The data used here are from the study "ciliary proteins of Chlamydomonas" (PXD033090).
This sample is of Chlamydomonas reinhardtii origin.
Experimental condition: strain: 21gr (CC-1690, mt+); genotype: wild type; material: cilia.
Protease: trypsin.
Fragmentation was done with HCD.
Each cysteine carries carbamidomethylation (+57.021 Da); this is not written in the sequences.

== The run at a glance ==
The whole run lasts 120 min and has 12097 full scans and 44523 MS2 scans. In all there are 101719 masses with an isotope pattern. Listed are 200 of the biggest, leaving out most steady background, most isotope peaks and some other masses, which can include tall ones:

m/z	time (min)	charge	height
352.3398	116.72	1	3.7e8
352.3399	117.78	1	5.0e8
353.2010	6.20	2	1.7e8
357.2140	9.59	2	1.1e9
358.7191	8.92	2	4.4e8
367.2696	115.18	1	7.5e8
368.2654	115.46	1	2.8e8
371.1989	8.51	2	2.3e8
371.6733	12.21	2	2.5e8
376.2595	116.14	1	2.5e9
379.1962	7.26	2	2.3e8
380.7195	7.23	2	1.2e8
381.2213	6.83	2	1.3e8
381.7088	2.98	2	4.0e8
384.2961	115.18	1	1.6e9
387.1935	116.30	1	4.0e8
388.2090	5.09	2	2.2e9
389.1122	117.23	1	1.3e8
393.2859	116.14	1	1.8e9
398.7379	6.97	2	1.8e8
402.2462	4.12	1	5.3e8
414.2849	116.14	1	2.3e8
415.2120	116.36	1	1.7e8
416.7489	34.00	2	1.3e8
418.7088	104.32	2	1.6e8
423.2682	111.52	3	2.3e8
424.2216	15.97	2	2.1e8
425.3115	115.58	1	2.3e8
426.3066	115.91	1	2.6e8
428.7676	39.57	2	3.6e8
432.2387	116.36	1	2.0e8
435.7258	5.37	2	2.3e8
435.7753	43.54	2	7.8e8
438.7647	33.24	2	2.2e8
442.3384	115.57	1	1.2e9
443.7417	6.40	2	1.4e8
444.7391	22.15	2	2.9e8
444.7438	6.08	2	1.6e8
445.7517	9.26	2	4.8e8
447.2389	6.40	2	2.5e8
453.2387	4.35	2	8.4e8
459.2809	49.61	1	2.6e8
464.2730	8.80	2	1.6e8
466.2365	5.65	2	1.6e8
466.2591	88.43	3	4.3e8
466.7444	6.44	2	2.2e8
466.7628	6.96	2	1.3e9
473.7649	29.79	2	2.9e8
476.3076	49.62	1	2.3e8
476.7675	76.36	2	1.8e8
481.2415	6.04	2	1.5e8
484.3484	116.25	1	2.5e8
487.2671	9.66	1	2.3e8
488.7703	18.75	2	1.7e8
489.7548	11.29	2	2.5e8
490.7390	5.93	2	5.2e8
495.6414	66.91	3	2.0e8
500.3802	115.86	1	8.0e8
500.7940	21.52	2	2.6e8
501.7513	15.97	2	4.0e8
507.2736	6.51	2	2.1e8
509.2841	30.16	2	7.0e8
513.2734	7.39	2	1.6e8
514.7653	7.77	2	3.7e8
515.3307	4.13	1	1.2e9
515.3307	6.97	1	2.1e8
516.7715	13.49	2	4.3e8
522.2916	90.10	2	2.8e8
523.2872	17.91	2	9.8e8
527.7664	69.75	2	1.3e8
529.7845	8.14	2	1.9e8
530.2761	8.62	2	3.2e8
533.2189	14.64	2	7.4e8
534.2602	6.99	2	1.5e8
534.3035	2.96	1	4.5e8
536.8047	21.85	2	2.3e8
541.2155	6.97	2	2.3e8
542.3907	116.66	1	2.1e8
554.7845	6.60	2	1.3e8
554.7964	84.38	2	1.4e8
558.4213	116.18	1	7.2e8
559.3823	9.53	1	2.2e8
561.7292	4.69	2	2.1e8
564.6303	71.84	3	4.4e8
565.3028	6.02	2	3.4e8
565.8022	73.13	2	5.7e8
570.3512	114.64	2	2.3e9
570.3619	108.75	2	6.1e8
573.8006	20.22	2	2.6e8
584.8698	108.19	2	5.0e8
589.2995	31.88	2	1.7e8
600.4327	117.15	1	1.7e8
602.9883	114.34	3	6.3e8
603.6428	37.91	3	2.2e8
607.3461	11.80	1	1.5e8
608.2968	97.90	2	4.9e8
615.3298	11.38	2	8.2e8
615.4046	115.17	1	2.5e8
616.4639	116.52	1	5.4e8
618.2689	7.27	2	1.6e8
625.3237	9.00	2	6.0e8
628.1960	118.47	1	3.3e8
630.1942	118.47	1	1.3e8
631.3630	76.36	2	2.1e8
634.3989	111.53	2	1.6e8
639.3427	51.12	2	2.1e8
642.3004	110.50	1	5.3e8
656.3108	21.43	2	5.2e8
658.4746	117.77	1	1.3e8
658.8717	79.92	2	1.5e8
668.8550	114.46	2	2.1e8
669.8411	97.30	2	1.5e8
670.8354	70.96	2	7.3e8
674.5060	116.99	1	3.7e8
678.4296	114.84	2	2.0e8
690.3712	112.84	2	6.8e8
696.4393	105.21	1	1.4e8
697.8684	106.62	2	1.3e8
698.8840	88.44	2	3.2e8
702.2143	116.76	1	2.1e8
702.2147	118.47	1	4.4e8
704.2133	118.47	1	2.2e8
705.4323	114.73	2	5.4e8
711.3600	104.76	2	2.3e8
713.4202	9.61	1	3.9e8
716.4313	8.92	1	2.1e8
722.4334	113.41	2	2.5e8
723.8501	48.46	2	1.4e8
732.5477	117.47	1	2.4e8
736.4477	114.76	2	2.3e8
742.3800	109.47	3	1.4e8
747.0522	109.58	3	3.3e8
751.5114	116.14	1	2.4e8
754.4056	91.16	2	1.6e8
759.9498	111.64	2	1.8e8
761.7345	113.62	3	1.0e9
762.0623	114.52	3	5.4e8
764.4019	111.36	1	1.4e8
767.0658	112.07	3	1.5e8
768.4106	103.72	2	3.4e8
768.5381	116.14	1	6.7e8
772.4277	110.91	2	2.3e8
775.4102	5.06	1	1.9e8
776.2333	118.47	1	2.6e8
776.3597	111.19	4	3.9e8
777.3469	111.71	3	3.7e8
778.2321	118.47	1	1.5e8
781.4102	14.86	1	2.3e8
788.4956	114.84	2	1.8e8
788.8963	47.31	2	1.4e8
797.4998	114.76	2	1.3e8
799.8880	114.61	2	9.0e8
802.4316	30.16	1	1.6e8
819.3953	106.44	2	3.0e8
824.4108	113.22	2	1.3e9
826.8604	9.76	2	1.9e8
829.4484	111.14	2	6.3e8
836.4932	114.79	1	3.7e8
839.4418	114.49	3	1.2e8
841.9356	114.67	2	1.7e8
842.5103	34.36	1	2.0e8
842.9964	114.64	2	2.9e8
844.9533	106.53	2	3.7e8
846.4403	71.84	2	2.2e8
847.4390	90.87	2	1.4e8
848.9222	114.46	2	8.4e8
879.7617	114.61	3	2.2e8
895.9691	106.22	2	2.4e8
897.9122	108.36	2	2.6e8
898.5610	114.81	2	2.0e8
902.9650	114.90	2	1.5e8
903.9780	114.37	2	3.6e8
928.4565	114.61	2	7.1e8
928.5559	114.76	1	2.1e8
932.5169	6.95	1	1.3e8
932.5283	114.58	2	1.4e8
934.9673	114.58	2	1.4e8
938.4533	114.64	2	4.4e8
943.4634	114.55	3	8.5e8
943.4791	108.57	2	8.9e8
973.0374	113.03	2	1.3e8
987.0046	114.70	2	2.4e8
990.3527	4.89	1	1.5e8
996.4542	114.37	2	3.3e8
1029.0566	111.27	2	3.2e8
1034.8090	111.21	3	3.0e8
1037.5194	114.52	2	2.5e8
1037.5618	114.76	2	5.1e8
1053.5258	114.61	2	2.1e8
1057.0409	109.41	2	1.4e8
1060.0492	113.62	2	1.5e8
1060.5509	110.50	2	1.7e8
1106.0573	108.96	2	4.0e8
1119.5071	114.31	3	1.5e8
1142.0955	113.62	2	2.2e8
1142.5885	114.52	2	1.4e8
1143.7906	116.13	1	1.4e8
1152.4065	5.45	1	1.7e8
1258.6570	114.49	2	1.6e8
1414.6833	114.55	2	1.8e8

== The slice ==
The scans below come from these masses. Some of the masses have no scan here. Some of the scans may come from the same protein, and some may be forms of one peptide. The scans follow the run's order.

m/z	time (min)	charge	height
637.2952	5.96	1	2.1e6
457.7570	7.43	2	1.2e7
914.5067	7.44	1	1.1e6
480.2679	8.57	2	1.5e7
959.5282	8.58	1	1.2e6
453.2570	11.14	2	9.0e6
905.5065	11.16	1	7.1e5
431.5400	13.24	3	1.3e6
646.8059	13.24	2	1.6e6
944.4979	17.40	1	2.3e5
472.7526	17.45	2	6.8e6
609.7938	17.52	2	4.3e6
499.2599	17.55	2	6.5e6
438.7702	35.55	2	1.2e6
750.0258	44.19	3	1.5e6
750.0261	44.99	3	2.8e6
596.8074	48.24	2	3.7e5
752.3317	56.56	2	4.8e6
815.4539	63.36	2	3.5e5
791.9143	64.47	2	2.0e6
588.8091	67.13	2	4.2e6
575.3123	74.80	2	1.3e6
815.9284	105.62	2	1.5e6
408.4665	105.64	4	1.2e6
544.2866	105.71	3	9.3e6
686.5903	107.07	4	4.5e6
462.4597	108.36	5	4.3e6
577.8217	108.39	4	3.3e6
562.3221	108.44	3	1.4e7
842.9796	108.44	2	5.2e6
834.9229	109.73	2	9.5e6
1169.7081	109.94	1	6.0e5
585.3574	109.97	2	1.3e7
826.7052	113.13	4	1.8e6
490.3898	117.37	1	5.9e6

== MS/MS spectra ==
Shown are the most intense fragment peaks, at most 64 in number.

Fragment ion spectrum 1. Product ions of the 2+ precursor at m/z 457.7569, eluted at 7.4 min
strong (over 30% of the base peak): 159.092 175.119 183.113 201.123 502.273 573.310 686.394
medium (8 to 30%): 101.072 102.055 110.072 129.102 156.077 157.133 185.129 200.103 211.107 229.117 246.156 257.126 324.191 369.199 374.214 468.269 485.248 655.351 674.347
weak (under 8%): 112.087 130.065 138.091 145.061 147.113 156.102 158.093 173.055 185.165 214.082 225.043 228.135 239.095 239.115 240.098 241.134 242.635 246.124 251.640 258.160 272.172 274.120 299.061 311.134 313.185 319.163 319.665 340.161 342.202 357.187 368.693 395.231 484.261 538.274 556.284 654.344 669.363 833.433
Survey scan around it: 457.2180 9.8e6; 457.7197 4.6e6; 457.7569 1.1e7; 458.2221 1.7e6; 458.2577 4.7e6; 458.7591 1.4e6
Interpreted peaks: imm Q 101.07, a1 102.06, imm R-NH3 112.09, int LA-CO 157.13, y1-NH3 158.09, y1 175.12, int LA 185.13, int AQ 200.10, a2 201.12, b2-H2O 211.11, b2 229.12, y2 246.16, y4^2 251.64, int QQ 257.13, int LAQ 313.19, b3-H2O 324.19, b3 342.20, y3-NH3 357.19, y3 374.21, b4-H2O 395.23, y4-H2O 484.26, y4-NH3 485.25, y4 502.27, y5-NH3 556.28, y5 573.31, b6 669.36, y6 686.39
Best hit: EVLAQQAR, 0.99

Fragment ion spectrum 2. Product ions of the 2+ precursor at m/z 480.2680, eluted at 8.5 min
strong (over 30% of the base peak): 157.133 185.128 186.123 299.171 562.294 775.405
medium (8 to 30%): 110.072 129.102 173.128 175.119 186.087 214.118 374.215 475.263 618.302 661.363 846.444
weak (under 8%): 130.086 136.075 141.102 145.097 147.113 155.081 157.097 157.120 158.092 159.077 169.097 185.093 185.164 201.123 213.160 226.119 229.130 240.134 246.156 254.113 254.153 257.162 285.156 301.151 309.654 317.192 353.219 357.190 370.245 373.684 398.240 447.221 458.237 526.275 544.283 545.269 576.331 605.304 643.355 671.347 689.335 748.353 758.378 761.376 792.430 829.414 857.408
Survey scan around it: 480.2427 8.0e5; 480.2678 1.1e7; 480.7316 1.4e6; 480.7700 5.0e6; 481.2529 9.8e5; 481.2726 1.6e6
Interpreted peaks: a2 157.13, y1-NH3 158.09, int TG 159.08, y1 175.12, b2 185.13, int AN 186.09, int NV-CO 186.12, int NV 214.12, y2-NH3 229.13, y2 246.16, int ANV 285.16, b3 299.17, int NVS 301.15, y3 317.19, y4-NH3 357.19, a4 370.25, y4 374.22, b4 398.24, y5-NH3 458.24, y5 475.26, y6-H2O 544.28, y6-NH3 545.27, y6 562.29, y7-H2O 643.36, y7 661.36, y8-NH3 758.38, y8 775.41, y9-NH3 829.41, y9 846.44
Best hit: LANVSTGAAR, 0.99

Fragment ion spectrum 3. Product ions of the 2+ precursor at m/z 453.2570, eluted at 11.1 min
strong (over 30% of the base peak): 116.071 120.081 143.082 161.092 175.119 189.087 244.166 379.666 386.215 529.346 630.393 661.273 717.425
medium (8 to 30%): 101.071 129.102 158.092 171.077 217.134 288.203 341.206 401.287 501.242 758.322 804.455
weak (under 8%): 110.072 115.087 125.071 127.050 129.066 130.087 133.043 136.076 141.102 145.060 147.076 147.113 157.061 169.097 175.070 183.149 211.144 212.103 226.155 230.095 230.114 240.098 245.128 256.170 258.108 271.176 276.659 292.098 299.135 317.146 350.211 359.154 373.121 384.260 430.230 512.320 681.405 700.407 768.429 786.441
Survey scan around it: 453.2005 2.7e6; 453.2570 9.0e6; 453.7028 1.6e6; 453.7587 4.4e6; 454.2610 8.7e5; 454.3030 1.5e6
Interpreted peaks: imm Q 101.07, int SS-CO 147.08, int SS-H2O 157.06, y1-NH3 158.09, a2 161.09, b2-H2O 171.08, int SS 175.07, y1 175.12, b2 189.09, int TQ-H2O 212.10, int TQ 230.11, b3-H2O 258.11, y2-NH3 271.18, y2 288.20, int STQ-H2O 299.14, int STQ 317.15, y6-H2O^2 350.21, b4-H2O 359.15, y3-NH3 384.26, y3 401.29, int STQL 430.23, y4-NH3 512.32, y4 529.35, y5 630.39, y6 717.43, y7-H2O 786.44, y7 804.46
Best hit: TSSTQLIR, 0.99

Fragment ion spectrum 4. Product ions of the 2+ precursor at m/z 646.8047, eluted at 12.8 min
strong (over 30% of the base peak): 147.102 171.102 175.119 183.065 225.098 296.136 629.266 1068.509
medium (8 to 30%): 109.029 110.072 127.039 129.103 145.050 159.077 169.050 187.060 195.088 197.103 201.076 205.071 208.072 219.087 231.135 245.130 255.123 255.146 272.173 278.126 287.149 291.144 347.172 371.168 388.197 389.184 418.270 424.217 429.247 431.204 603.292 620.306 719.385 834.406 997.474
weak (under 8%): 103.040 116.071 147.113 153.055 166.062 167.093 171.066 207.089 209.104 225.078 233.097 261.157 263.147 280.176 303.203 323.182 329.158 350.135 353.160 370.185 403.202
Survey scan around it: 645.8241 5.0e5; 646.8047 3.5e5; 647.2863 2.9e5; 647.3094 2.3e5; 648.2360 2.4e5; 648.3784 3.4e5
Interpreted peaks: imm H 110.07, y1 175.12, a2 197.10, b2-H2O 207.09, b2 225.10, y2-NH3 255.15, y2 272.17, b3-H2O 278.13, b3 296.14, int AYD 350.14, y10^2 603.29, y6 719.39, y7 834.41, y8 997.47, y9 1068.51
Best hit: SHAYDVYGQPR, 0.99

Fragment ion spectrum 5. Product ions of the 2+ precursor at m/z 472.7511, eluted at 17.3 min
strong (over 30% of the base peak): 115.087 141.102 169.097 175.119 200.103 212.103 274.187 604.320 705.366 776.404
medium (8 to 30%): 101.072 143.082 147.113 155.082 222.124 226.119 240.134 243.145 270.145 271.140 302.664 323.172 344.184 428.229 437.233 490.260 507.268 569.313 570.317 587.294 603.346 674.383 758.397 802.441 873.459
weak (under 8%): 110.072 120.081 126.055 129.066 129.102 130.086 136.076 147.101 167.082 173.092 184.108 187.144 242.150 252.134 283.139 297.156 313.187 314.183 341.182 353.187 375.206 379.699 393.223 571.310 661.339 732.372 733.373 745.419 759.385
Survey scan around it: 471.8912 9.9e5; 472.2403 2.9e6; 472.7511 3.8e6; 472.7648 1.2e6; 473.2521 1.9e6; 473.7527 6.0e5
Interpreted peaks: imm F 120.08, a2 141.10, int AT-H2O 155.08, b2 169.10, int AT 173.09, y1 175.12, int PN-CO 184.11, int PN 212.10, b3-H2O 222.12, b3 240.13, int PAT-H2O 252.13, int PAT 270.15, int PNA 283.14, y5^2 302.66, a4 313.19, b4-H2O 323.17, b4 341.18, y6-H2O^2 344.18, y6^2 353.19, y7-H2O^2 379.70, y3 393.22, y8-H2O^2 428.23, y8^2 437.23, y4 507.27, y5-NH3 587.29, y5 604.32, y6 705.37, y7-H2O 758.40, y7-NH3 759.39, y7 776.40, y8 873.46
Best hit: APATPNAFR, 0.99
Apparently also in the isolation window: AAGAALTDVR (2+, m/z 472.76): b2 143.08, b3 200.10, b4 271.14, y2 274.19, y4 490.26, y5 603.35, y6 674.38, y7 745.42, y8 802.44

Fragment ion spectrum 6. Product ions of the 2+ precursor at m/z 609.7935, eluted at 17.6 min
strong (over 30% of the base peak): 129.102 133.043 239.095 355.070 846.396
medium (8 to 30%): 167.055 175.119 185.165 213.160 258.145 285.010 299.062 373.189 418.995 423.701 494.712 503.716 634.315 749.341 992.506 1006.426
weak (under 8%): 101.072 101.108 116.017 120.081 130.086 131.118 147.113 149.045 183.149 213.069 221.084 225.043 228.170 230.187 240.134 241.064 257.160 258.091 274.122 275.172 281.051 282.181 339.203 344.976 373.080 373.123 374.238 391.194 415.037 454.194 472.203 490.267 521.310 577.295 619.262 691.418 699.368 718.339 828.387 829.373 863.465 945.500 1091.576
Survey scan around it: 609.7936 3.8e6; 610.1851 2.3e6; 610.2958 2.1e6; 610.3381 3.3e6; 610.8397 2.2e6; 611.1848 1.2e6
Interpreted peaks: imm C(cam) 133.04, y1 175.12, a2 185.17, b2 213.16, b3 373.19, y3 391.19, y8^2 423.70, y4 490.27, y9-H2O^2 494.71, y9^2 503.72, y5 577.30, y6 634.32, y7 749.34, b8 828.39, y8-NH3 829.37, y8 846.40, y9 1006.43
Best hit: VLCPDGSVSER, 0.99
Apparently also in the isolation window: KVEGDAVFVQK (2+, m/z 610.34): y1 147.11, b2 228.17, y2 275.17, y3 374.24, y4 521.31, y6 691.42, b7 699.37, y8 863.47, b9 945.50, y9 992.51, y10 1091.58

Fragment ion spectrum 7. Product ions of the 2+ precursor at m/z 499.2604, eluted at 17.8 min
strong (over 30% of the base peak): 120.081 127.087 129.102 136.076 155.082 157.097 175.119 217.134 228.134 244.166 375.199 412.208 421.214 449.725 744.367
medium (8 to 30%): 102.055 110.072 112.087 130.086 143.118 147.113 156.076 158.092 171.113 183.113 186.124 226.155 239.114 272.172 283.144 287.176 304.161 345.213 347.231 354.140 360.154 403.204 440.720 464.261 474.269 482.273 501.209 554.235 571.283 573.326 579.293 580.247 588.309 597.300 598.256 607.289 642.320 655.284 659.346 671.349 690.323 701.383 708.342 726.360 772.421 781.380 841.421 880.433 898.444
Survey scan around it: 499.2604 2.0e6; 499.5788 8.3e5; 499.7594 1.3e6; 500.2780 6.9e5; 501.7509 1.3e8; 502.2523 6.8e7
Interpreted peaks: imm H 110.07, imm F 120.08, int GP-CO 127.09, a2 129.10, y1-NH3 130.09, y1 147.11, int GP 155.08, b2 157.10, a3 226.16, int HT 239.11, y2 244.17, y3 345.21, int DHT 354.14, int PFD 360.15, y7-H2O^2 412.21, y7^2 421.21, y8-H2O^2 440.72, y8^2 449.73, y4-H2O 464.26, y4 482.27, int FDHT 501.21, y5-H2O 579.29, y5 597.30, y6-H2O 726.36, y6 744.37, y7 841.42, y8-H2O 880.43, y8 898.44
Best hit: VGPFDHTPK, 0.99
Apparently also in the isolation window: KPSMYTEANVAER (3+, m/z 499.25): y1 175.12, y2 304.16, y3 375.20, y4 474.27, y5 588.31, b5 607.29, y6 659.35, b6 708.34

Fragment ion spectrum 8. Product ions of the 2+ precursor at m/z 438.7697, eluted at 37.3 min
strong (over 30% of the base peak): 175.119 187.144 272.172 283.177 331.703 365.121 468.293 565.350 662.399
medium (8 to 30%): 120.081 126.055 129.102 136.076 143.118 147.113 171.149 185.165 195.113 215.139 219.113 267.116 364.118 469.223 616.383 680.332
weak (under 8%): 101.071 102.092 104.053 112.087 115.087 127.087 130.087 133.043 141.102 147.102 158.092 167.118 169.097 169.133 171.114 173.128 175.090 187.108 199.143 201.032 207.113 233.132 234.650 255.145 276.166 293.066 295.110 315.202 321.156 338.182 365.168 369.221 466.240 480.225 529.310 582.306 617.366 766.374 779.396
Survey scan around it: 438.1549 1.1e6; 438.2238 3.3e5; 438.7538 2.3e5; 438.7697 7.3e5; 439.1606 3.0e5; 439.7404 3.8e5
Interpreted peaks: imm R-NH3 112.09, y1-NH3 158.09, int PP-CO 167.12, y1 175.12, a2 187.14, int PP 195.11, b2 215.14, y4^2 234.65, y2-NH3 255.15, y2 272.17, y5^2 283.18, y6^2 331.70, y4 468.29, y5 565.35, y6 662.40
Best hit: TLPPPVPR, 0.95

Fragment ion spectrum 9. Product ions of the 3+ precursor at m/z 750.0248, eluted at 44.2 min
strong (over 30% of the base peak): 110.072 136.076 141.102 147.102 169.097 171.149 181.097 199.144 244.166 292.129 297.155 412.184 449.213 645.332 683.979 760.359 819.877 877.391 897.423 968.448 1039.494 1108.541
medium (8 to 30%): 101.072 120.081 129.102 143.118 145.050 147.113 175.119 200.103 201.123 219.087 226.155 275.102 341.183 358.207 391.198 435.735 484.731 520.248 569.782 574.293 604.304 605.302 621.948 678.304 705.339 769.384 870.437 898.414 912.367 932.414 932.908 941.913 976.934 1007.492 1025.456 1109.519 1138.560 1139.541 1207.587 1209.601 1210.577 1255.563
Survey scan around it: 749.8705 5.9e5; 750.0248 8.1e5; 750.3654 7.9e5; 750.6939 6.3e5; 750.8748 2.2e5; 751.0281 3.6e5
Interpreted peaks: imm Q 101.07, imm H 110.07, int PA-CO 141.10, int PA 169.10, a2 171.15, y1 175.12, b2 199.14, int AQ 200.10, int PAQ 297.16, int PAQD 412.18, y9^2 449.21, y10^2 484.73, y11^2 520.25, y12^2 569.78, y6 574.29, y13^2 605.30, y7 645.33, y22^3 683.98, y15^2 705.34, y8 760.36, y18^2 819.88, y19^2 877.39, y9 897.42, y20-H2O^2 932.41, y20-NH3^2 932.91, y21^2 976.93, y22^2 1025.46, y11 1039.49, y12 1138.56, y13 1209.60
Best hit: VVPAQDGGDEAAVAAHDAGSSPAR, 0.99
Apparently also in the isolation window: YQVTHTYTFNPK (2+, m/z 749.87): y1 147.11, y2 244.17, b2 292.13, y3 358.21, b3 391.20, y6 769.38, y7 870.44, y8 1007.49, y9 1108.54

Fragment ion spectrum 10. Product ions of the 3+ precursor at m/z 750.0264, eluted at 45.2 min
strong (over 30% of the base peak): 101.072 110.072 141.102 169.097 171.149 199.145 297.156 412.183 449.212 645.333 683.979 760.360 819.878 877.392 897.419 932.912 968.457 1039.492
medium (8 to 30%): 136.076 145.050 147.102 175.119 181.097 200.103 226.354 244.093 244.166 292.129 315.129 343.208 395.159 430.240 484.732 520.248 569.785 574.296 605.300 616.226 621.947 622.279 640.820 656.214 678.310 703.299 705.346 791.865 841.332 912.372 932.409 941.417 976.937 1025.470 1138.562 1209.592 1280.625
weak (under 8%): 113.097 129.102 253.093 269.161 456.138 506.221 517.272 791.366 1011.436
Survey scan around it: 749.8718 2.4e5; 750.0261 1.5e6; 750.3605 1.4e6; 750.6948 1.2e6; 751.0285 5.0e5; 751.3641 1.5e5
Same precursor as scan 9. The peaks in common include scan 9's y12^2, y13^2, y15^2, y18^2, y19^2, y21^2, y22^2 and y22^3.
Interpreted peaks: imm Q 101.07, imm H 110.07, int PA-CO 141.10, int PA 169.10, a2 171.15, y1 175.12, b2 199.15, int AQ 200.10, int QD 244.09, int HD 253.09, int PAQ 297.16, int AQD 315.13, y3 343.21, int PAQD 412.18, y4 430.24, y9^2 449.21, y10^2 484.73, y5 517.27, y11^2 520.25, y12^2 569.79, y6 574.30, y13^2 605.30, y14^2 640.82, y7 645.33, y22^3 683.98, y15^2 705.35, y8 760.36, y17^2 791.37, y17^2 isotope 791.87, y18^2 819.88, y19^2 877.39, y9 897.42, y20-H2O^2 932.41, y20-NH3^2 932.91, y20^2 941.42, y10 968.46, y21^2 976.94, y22^2 1025.47, y11 1039.49, y12 1138.56, b13 1209.59, b14 1280.63
Best hit: VVPAQDGGDEAAVAAHDAGSSPAR, 0.99

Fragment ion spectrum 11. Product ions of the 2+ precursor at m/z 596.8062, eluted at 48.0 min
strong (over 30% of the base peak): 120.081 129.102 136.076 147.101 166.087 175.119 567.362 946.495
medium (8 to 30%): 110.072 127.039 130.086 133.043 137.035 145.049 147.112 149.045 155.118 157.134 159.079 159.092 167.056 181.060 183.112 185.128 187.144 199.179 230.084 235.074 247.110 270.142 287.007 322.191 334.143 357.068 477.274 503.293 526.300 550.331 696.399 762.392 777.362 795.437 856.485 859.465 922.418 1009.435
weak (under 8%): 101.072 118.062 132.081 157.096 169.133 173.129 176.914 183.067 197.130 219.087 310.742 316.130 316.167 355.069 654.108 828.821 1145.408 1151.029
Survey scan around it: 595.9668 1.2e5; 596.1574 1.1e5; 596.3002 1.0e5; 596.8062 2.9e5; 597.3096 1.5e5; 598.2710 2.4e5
Interpreted peaks: imm Y 136.08, y1 175.12, b2-CH4SO 183.11, b2 247.11, b3-CH4SO 270.14, b3-H2O 316.13, b3 334.14, y5-NH3 550.33, y5 567.36, y6 696.40, y7 859.47, y8 946.50
Best hit: VM[Oxidation]SYEPPVVR, 0.99

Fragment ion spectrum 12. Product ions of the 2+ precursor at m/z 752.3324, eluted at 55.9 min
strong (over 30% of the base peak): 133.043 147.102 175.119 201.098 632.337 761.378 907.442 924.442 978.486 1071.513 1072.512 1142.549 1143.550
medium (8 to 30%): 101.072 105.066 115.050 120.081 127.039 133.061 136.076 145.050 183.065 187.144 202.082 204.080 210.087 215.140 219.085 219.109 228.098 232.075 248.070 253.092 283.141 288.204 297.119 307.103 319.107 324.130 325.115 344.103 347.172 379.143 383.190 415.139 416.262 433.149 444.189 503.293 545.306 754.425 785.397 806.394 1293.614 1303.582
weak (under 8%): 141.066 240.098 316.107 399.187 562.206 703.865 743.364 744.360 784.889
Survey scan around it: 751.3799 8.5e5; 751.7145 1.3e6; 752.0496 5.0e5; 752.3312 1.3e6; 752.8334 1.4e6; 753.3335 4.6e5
Interpreted peaks: imm Q 101.07, b2 115.05, imm F 120.08, imm C(cam) 133.04, imm Y 136.08, y1 175.12, b3 202.08, y2 288.20, int SCA 319.11, b4-H2O 344.10, int CAF 379.14, b5-H2O 415.14, y3 416.26, b5 433.15, y4 545.31, b6-H2O 562.21, y5 632.34, y6-H2O 743.36, y6 761.38, y7 924.44, y8 1071.51, y9 1142.55
Best hit: GGSCAFYESEQLR, 0.99

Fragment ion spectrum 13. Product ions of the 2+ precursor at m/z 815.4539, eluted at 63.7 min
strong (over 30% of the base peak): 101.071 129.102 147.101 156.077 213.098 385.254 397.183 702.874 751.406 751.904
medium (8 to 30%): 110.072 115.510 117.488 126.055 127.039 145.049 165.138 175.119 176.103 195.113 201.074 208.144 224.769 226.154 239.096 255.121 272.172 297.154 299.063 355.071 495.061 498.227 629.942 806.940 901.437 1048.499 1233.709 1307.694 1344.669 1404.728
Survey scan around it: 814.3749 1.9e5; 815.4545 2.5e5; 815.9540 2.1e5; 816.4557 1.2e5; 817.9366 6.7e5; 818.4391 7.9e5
Interpreted peaks: imm Q 101.07, imm H 110.07, y1 156.08, int PP 195.11, b2-H2O 208.14, y2 213.10, b2 226.15, y4 397.18, y5 498.23, y14^2 702.87, y15^2 751.41, y15^2 isotope 751.90, parent-NH3^2 806.94, b12 1233.71, y13 1307.69, y14 1404.73
Best hit: KPPPVTALQVTTPSGH, 0.90

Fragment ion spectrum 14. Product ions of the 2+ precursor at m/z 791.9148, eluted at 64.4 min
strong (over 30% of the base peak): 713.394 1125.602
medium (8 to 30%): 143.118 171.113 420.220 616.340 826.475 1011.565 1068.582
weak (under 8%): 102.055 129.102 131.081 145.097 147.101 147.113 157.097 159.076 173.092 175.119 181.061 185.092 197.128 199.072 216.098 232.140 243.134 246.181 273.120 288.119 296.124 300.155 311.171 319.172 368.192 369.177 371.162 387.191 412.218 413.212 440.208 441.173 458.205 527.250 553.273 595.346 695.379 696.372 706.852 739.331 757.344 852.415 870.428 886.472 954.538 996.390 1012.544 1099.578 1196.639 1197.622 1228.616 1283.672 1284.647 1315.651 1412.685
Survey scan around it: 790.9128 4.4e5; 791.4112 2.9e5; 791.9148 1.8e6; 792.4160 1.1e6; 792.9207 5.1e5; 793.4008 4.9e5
Interpreted peaks: imm E 102.06, int SA-CO 131.08, a2 143.12, int SA 159.08, b2 171.11, y1 175.12, int PV 197.13, int SAG 216.10, y2 232.14, int LE 243.13, int SAGG 273.12, int ESA 288.12, b3 300.16, y3 319.17, b4-H2O 369.18, b4 387.19, y4 420.22, y6 616.34, y7-H2O 695.38, y7-NH3 696.37, y15^2 706.85, y7 713.39, b9-H2O 739.33, b9 757.34, y8 826.48, b10-H2O 852.42, b10 870.43, y9 954.54, y10 1011.57, y11 1068.58, y12 1125.60, y13 1196.64, y14 1283.67
Best hit: GLESAGGGQLPPVTSGR, 0.99

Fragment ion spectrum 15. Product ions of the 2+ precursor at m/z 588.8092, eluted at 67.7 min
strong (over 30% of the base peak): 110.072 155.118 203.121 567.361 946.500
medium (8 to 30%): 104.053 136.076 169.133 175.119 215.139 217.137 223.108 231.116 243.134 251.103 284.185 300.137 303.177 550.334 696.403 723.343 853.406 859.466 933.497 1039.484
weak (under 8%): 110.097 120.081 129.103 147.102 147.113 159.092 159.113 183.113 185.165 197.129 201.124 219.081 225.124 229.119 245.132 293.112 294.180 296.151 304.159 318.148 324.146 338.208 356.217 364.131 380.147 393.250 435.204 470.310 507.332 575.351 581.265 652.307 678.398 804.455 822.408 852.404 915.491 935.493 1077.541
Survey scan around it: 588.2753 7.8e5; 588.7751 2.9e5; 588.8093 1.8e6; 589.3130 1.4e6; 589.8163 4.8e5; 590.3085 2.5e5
Against scan 11, this peptide measures about 15.99 Da lighter. Recurring here: that scan's y1, y5, y6, y7 and y8. Moved by the same mass: that scan's b2 to 231.12, b3 to 318.15.
Interpreted peaks: imm M 104.05, imm Y 136.08, int PV-CO 169.13, y1 175.12, int PV 197.13, a2 203.12, int MS 219.08, int SY-CO 223.11, b2 231.12, int SY 251.10, y5^2 284.19, int YE 293.11, int PPV 294.18, b3-H2O 300.14, b3 318.15, int SYE 380.15, int PPVV 393.25, y4 470.31, y5-NH3 550.33, y5 567.36, y6-H2O 678.40, y6 696.40, y7 859.47, y8 946.50, y9 1077.54
Best hit: VMSYEPPVVR, 0.99

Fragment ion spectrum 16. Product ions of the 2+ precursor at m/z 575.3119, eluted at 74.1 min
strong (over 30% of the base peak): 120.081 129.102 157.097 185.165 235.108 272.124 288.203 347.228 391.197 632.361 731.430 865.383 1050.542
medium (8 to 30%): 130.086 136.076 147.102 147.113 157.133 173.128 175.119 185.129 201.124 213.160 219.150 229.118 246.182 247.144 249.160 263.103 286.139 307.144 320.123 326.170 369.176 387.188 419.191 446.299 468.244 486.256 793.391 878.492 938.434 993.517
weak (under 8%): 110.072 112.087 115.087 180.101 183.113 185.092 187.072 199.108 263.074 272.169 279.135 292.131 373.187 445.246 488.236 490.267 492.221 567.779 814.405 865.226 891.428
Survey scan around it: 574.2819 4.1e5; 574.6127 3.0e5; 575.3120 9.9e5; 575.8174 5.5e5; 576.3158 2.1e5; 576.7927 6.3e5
Interpreted peaks: imm F 120.08, a2 129.10, y1-NH3 130.09, y1 147.11, b2 157.10, int VT-CO 173.13, int VT-H2O 183.11, int GE 187.07, int VT 201.12, int FV-CO 219.15, int EV 229.12, int DF-CO 235.11, y2 246.18, int FV 247.14, int DF 263.10, b3 272.12, int VGE 286.14, int GDF 320.12, y3 347.23, int GEVT 387.19, a4 391.20, b4 419.19, y4 446.30, y6 632.36, y7 731.43, y8 878.49, y9 993.52, y10 1050.54
Best hit: VGDFVGEVTVK, 0.99

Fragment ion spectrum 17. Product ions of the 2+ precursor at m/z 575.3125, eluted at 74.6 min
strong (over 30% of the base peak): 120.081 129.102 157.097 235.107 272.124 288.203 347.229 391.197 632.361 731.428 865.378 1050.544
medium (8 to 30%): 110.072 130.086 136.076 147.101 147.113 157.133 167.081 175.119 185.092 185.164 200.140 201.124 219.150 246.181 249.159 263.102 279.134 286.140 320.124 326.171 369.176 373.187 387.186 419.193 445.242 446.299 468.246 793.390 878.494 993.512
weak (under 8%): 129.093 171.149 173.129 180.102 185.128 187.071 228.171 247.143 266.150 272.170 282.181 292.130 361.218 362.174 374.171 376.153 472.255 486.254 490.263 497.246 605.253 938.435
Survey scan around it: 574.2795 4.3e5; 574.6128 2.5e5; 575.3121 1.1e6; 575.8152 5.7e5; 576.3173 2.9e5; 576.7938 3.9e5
Same precursor as scan 16. Recurring here: that scan's y1, y2, y3, y4, y6, y7, y8 and y10.
Interpreted peaks: imm F 120.08, a2 129.10, y1-NH3 130.09, y1 147.11, b2 157.10, int VT-CO 173.13, int GE 187.07, int VT 201.12, int FV-CO 219.15, y2-H2O 228.17, int DF-CO 235.11, y2 246.18, int FV 247.14, int DF 263.10, b3 272.12, int VGE 286.14, int GDF 320.12, y3 347.23, int DFV 362.17, int GEVT 387.19, a4 391.20, b4 419.19, y4 446.30, y6 632.36, y7 731.43, y8 878.49, y10 1050.54
Best hit: VGDFVGEVTVK, 0.99

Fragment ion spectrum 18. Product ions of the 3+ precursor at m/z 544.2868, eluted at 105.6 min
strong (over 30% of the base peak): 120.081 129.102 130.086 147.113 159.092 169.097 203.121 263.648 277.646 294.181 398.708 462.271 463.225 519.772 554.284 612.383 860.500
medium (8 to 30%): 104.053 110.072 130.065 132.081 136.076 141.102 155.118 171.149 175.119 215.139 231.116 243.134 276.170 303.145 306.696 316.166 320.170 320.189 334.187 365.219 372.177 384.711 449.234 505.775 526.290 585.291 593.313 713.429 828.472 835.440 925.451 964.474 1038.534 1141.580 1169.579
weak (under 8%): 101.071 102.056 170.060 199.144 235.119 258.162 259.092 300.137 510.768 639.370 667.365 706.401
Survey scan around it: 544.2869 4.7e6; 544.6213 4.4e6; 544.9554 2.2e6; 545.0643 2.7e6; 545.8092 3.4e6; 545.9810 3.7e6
Interpreted peaks: imm E 102.06, imm M 104.05, imm H 110.07, imm F 120.08, y1-H2O 129.10, y1-NH3 130.09, imm Y 136.08, int PA-CO 141.10, y1 147.11, int PA 169.10, int LE-CO 215.14, int PH 235.12, int LE 243.13, int EE 259.09, y2-H2O 276.17, b4^2 277.65, y2 294.18, int MPA 300.14, b2-NH3 303.15, int PAF 316.17, b2 320.17, b5^2 334.19, y3 365.22, int LEE 372.18, b6^2 398.71, y4 462.27, b7^2 463.23, b8-H2O^2 510.77, b8^2 519.77, a4 526.29, b4 554.28, b9^2 585.29, y5 593.31, a5 639.37, b5 667.37, y6 706.40, y7 835.44, b7 925.45, y8 964.47, b8 1038.53, a9 1141.58, b9 1169.58
Best hit: YRPHLEELMPAFK, 0.99

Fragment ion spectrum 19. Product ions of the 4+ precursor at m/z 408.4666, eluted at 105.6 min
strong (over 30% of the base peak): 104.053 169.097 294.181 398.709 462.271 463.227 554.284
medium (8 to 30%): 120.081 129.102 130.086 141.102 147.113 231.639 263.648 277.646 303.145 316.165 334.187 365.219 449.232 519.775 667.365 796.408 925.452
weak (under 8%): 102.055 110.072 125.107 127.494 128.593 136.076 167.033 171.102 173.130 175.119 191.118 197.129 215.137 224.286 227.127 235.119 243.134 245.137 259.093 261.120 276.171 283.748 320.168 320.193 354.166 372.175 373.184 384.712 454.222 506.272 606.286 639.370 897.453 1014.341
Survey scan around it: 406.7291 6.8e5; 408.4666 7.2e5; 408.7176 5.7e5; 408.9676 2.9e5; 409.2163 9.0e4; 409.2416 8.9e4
The same neutral mass as scan 18, at another charge and at about the same time. The peaks in common include scan 18's b6^2, b7, b7^2, b8^2, y1, y2, y3 and y4.
Interpreted peaks: imm E 102.06, imm M 104.05, imm H 110.07, imm F 120.08, y1-H2O 129.10, y1-NH3 130.09, imm Y 136.08, int PA-CO 141.10, y1 147.11, int PA 169.10, int LE-CO 215.14, y4^2 231.64, int PH 235.12, int LE 243.13, int EE 259.09, y2-H2O 276.17, b4^2 277.65, y2 294.18, b2-NH3 303.15, int PAF 316.17, b5^2 334.19, int LEE-H2O 354.17, y3 365.22, int LEE 372.18, b6^2 398.71, b7-H2O^2 454.22, y4 462.27, b7^2 463.23, b8^2 519.78, b4 554.28, int PHLEE 606.29, a5 639.37, b5 667.37, b6 796.41, a7 897.45, b7 925.45
Best hit: YRPHLEELMPAFK, 0.99

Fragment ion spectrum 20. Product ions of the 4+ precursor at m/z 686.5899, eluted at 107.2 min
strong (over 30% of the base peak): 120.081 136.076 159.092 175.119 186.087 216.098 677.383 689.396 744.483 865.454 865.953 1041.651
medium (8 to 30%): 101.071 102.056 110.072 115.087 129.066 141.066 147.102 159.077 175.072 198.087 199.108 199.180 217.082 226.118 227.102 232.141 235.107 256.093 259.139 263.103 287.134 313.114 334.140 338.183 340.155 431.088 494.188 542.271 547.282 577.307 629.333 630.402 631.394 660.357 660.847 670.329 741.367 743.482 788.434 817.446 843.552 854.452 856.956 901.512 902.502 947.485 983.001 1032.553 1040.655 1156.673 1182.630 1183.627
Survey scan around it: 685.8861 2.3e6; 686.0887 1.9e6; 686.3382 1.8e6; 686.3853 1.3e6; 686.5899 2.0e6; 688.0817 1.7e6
Interpreted peaks: imm Q 101.07, imm E 102.06, imm H 110.07, imm F 120.08, imm Y 136.08, b2-H2O 141.07, b2 159.08, y1 175.12, int GGA 186.09, b3-H2O 198.09, b3 216.10, a4 259.14, b4 287.13, int DFA 334.14, y4 542.27, y15^3 577.31, y5 670.33, y6 741.37, y7 854.45, y15^2 865.45, y15^2 isotope 865.95, y10 1182.63, y10 isotope 1183.63
Best hit: TGGAAGTDFAYPELAHSQILAQHTER with an M+2 precursor, 0.85

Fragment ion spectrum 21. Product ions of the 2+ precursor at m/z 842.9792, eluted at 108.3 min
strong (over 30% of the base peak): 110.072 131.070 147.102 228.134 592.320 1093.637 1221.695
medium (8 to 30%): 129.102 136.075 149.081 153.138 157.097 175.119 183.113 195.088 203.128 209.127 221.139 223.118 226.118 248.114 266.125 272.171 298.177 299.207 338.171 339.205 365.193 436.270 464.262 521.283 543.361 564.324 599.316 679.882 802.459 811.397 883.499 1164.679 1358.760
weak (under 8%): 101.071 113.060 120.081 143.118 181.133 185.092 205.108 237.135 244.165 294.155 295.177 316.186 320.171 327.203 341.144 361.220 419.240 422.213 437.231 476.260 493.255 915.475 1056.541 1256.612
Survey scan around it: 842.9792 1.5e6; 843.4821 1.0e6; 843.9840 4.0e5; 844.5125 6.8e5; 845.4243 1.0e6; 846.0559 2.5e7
Interpreted peaks: imm H 110.07, a2 129.10, b2 157.10, y1 175.12, int HG 195.09, int GAP 226.12, b3 228.13, int VH 237.14, int HGA 266.13, int VHG 294.16, a4 299.21, b4 327.20, int GAPL 339.21, int PGAD 341.14, int AVHG 365.19, a5 436.27, b5 464.26, b6 521.28, y5 543.36, a7 564.32, b7 592.32, y14^2 679.88, b9 802.46, y9 883.50, y11 1093.64, y12 1164.68, y13 1221.70, y14 1358.76
Best hit: GVAVHGAPLPGADLAALR, 0.99

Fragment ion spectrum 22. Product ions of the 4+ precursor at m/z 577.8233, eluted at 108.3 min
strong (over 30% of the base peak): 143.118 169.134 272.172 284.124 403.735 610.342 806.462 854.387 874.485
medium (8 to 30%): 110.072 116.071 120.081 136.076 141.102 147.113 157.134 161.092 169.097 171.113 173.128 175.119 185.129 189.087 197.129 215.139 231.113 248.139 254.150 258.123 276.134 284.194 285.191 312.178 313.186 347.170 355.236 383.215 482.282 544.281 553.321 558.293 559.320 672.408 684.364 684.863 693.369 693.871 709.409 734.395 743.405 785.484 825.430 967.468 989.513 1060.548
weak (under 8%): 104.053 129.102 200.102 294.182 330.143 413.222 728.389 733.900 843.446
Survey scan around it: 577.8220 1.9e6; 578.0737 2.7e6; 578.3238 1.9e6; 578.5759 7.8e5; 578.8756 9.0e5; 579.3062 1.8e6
Interpreted peaks: imm H 110.07, imm F 120.08, int LG-CO 143.12, int AL-CO 157.13, int VP-CO 169.13, int LG 171.11, y1 175.12, int AL 185.13, int VP 197.13, int LT 215.14, a2 248.14, int PVG 254.15, b2-H2O 258.12, b2 276.13, y2 312.18, b3-NH3 330.14, b3 347.17, y3 383.22, y8^2 403.74, y4 482.28, b5-NH3 544.28, y5 553.32, y6 610.34, b13-H2O^2 693.37, b13-H2O^2 isotope 693.87, y7 709.41, y8 806.46, y17^2 874.49
Best hit: QFALTPSHLHLGTVPVGAVAHR, 0.99

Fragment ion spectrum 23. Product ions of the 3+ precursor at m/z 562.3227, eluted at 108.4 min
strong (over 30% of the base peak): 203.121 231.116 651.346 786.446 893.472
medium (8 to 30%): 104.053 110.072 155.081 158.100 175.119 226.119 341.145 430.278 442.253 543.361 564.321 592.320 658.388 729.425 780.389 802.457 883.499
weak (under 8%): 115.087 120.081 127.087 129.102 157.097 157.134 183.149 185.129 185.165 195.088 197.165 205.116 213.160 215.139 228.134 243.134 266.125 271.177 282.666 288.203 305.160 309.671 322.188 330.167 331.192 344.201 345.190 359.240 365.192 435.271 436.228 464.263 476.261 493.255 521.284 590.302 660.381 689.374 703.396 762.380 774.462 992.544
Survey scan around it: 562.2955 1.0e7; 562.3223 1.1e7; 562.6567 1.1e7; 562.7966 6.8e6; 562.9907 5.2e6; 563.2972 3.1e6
The same neutral mass as scan 21, in a different charge state and at about the same time. Shared peaks include that scan's b3, b5, b6, b7, b9, y1, y5 and y9.
Interpreted peaks: imm H 110.07, a2 129.10, b2 157.10, y1 175.12, int GAP 226.12, b3 228.13, int HGA 266.13, y2-NH3 271.18, y2 288.20, int PGAD 341.15, b8^2 345.19, y3 359.24, int AVHG 365.19, y4 430.28, y9^2 442.25, b5 464.26, b6 521.28, y5 543.36, b7 592.32, y6 658.39, b8 689.37, y7 729.43, a9 774.46, y8 786.45, b9 802.46, y9 883.50
Best hit: GVAVHGAPLPGADLAALR, 0.99
Apparently also in the isolation window: MVLESELFR (2+, m/z 562.30): b2 231.12, y2 322.19, b3 344.20, y3 435.27, y5 651.35, y6 780.39, y7 893.47, y8 992.54

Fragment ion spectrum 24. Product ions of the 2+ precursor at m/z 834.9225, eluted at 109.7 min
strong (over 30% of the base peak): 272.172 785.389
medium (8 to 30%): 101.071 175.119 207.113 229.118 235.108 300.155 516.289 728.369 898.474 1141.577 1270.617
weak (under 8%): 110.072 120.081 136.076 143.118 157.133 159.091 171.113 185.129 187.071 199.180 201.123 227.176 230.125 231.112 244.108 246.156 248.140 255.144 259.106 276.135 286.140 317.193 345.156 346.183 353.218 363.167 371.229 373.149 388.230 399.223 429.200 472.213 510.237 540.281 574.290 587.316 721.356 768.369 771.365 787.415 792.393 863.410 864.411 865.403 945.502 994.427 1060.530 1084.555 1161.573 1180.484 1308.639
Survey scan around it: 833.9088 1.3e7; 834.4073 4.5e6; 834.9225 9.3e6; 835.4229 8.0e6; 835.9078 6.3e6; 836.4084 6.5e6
Interpreted peaks: imm W 159.09, y1 175.12, a2 201.12, b2 229.12, y2 246.16, int DAV 286.14, b3 300.16, y3 317.19, a4 371.23, int EGW 373.15, y4 388.23, b4 399.22, y6 516.29, y8 728.37, y9-NH3 768.37, b7 771.37, y9 785.39, y10 898.47, y11 1084.56, y12 1141.58, y13 1270.62
Best hit: LDAVEGWLGPDGAAAAR, 0.99

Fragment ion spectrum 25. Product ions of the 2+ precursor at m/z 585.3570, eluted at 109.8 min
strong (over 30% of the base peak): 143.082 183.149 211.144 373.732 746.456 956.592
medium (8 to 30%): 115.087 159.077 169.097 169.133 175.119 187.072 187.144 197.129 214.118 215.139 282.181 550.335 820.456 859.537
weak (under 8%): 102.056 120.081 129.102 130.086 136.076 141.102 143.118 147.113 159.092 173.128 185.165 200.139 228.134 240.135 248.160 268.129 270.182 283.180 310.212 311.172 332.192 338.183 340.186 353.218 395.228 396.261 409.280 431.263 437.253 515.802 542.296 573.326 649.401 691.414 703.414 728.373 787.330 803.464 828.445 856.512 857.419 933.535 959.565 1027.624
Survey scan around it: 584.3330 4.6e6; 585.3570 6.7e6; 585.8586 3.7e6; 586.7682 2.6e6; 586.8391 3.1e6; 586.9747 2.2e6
Interpreted peaks: a2 115.09, imm Y 136.08, int AP-CO 141.10, b2 143.08, int AP 169.10, int PV-CO 169.13, y1 175.12, int PL-CO 183.15, int PV 197.13, int PL 211.14, b3 214.12, int AAP 240.14, int APL 282.18, int LPV 310.21, b4 311.17, y2 338.18, int AAPL 353.22, y6^2 373.73, int PVLV 409.28, y3 437.25, y4 550.34, y5 649.40, y6 746.46, y7 859.54, y8 956.59, y9 1027.62
Best hit: AAAPLPVLVYR, 0.99

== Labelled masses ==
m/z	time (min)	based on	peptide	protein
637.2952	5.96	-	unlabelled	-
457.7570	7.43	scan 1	EVLAQQAR	PF6 protein (Q9ATK5)
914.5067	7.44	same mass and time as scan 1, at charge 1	EVLAQQAR	PF6 protein (Q9ATK5)
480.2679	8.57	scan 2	LANVSTGAAR	PF6 protein (Q9ATK5)
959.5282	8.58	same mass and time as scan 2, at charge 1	LANVSTGAAR	PF6 protein (Q9ATK5)
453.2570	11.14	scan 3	TSSTQLIR	PF6 protein (Q9ATK5)
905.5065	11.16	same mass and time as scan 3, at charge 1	TSSTQLIR	PF6 protein (Q9ATK5)
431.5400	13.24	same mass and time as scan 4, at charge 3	SHAYDVYGQPR	PF6 protein (Q9ATK5)
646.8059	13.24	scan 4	SHAYDVYGQPR	PF6 protein (Q9ATK5)
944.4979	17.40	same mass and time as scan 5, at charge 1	APATPNAFR	PF6 protein (Q9ATK5)
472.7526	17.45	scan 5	APATPNAFR	PF6 protein (Q9ATK5)
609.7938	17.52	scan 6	VLCPDGSVSER	PF6 protein (Q9ATK5)
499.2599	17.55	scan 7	VGPFDHTPK	PF6 protein (Q9ATK5)
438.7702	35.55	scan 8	TLPPPVPR	PF6 protein (Q9ATK5)
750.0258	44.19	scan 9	VVPAQDGGDEAAVAAHDAGSSPAR	PF6 protein (Q9ATK5)
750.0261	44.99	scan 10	VVPAQDGGDEAAVAAHDAGSSPAR	PF6 protein (Q9ATK5)
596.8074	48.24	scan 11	VM[Oxidation]SYEPPVVR	PF6 protein (Q9ATK5)
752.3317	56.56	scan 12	GGSCAFYESEQLR	PF6 protein (Q9ATK5)
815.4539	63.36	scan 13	KPPPVTALQVTTPSGH	PF6 protein (Q9ATK5)
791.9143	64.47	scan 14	GLESAGGGQLPPVTSGR	PF6 protein (Q9ATK5)
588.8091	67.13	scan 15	VMSYEPPVVR	PF6 protein (Q9ATK5)
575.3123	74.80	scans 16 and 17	VGDFVGEVTVK	PF6 protein (Q9ATK5)
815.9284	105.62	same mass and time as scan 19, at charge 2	YRPHLEELMPAFK	PF6 protein (Q9ATK5)
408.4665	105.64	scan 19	YRPHLEELMPAFK	PF6 protein (Q9ATK5)
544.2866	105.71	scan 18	YRPHLEELMPAFK	PF6 protein (Q9ATK5)
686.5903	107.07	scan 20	TGGAAGTDFAYPELAHSQILAQHTER with an M+2 precursor	PF6 protein (Q9ATK5)
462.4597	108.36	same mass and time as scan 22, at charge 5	QFALTPSHLHLGTVPVGAVAHR	PF6 protein (Q9ATK5)
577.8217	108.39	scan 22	QFALTPSHLHLGTVPVGAVAHR	PF6 protein (Q9ATK5)
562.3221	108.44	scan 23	GVAVHGAPLPGADLAALR	PF6 protein (Q9ATK5)
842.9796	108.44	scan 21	GVAVHGAPLPGADLAALR	PF6 protein (Q9ATK5)
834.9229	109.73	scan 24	LDAVEGWLGPDGAAAAR	PF6 protein (Q9ATK5)
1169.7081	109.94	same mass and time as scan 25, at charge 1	AAAPLPVLVYR	PF6 protein (Q9ATK5)
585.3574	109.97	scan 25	AAAPLPVLVYR	PF6 protein (Q9ATK5)
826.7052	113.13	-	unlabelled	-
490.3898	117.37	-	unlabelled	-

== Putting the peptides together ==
- Scans 1, 2, 3, 4, 5, 6, 7, 8, 9, 10, 11, 12, 13, 14, 15, 16, 17, 18, 19, 20, 21, 22, 23, 24 and 25: 20 peptides of PF6 protein (CHLRE_10g434400v5, Q9ATK5). These scans cover residues 1066-1081, 1110-1136, 1155-1182, 1460-1472, 1723-1735, 1758-1778, 1796-1803, 1896-1904, 2002-2027, 2036-2054, 2082-2089, 2097-2118, 2122-2131, 2167-2177, 2191-2214 and 2216-2232 of its 2301 residues.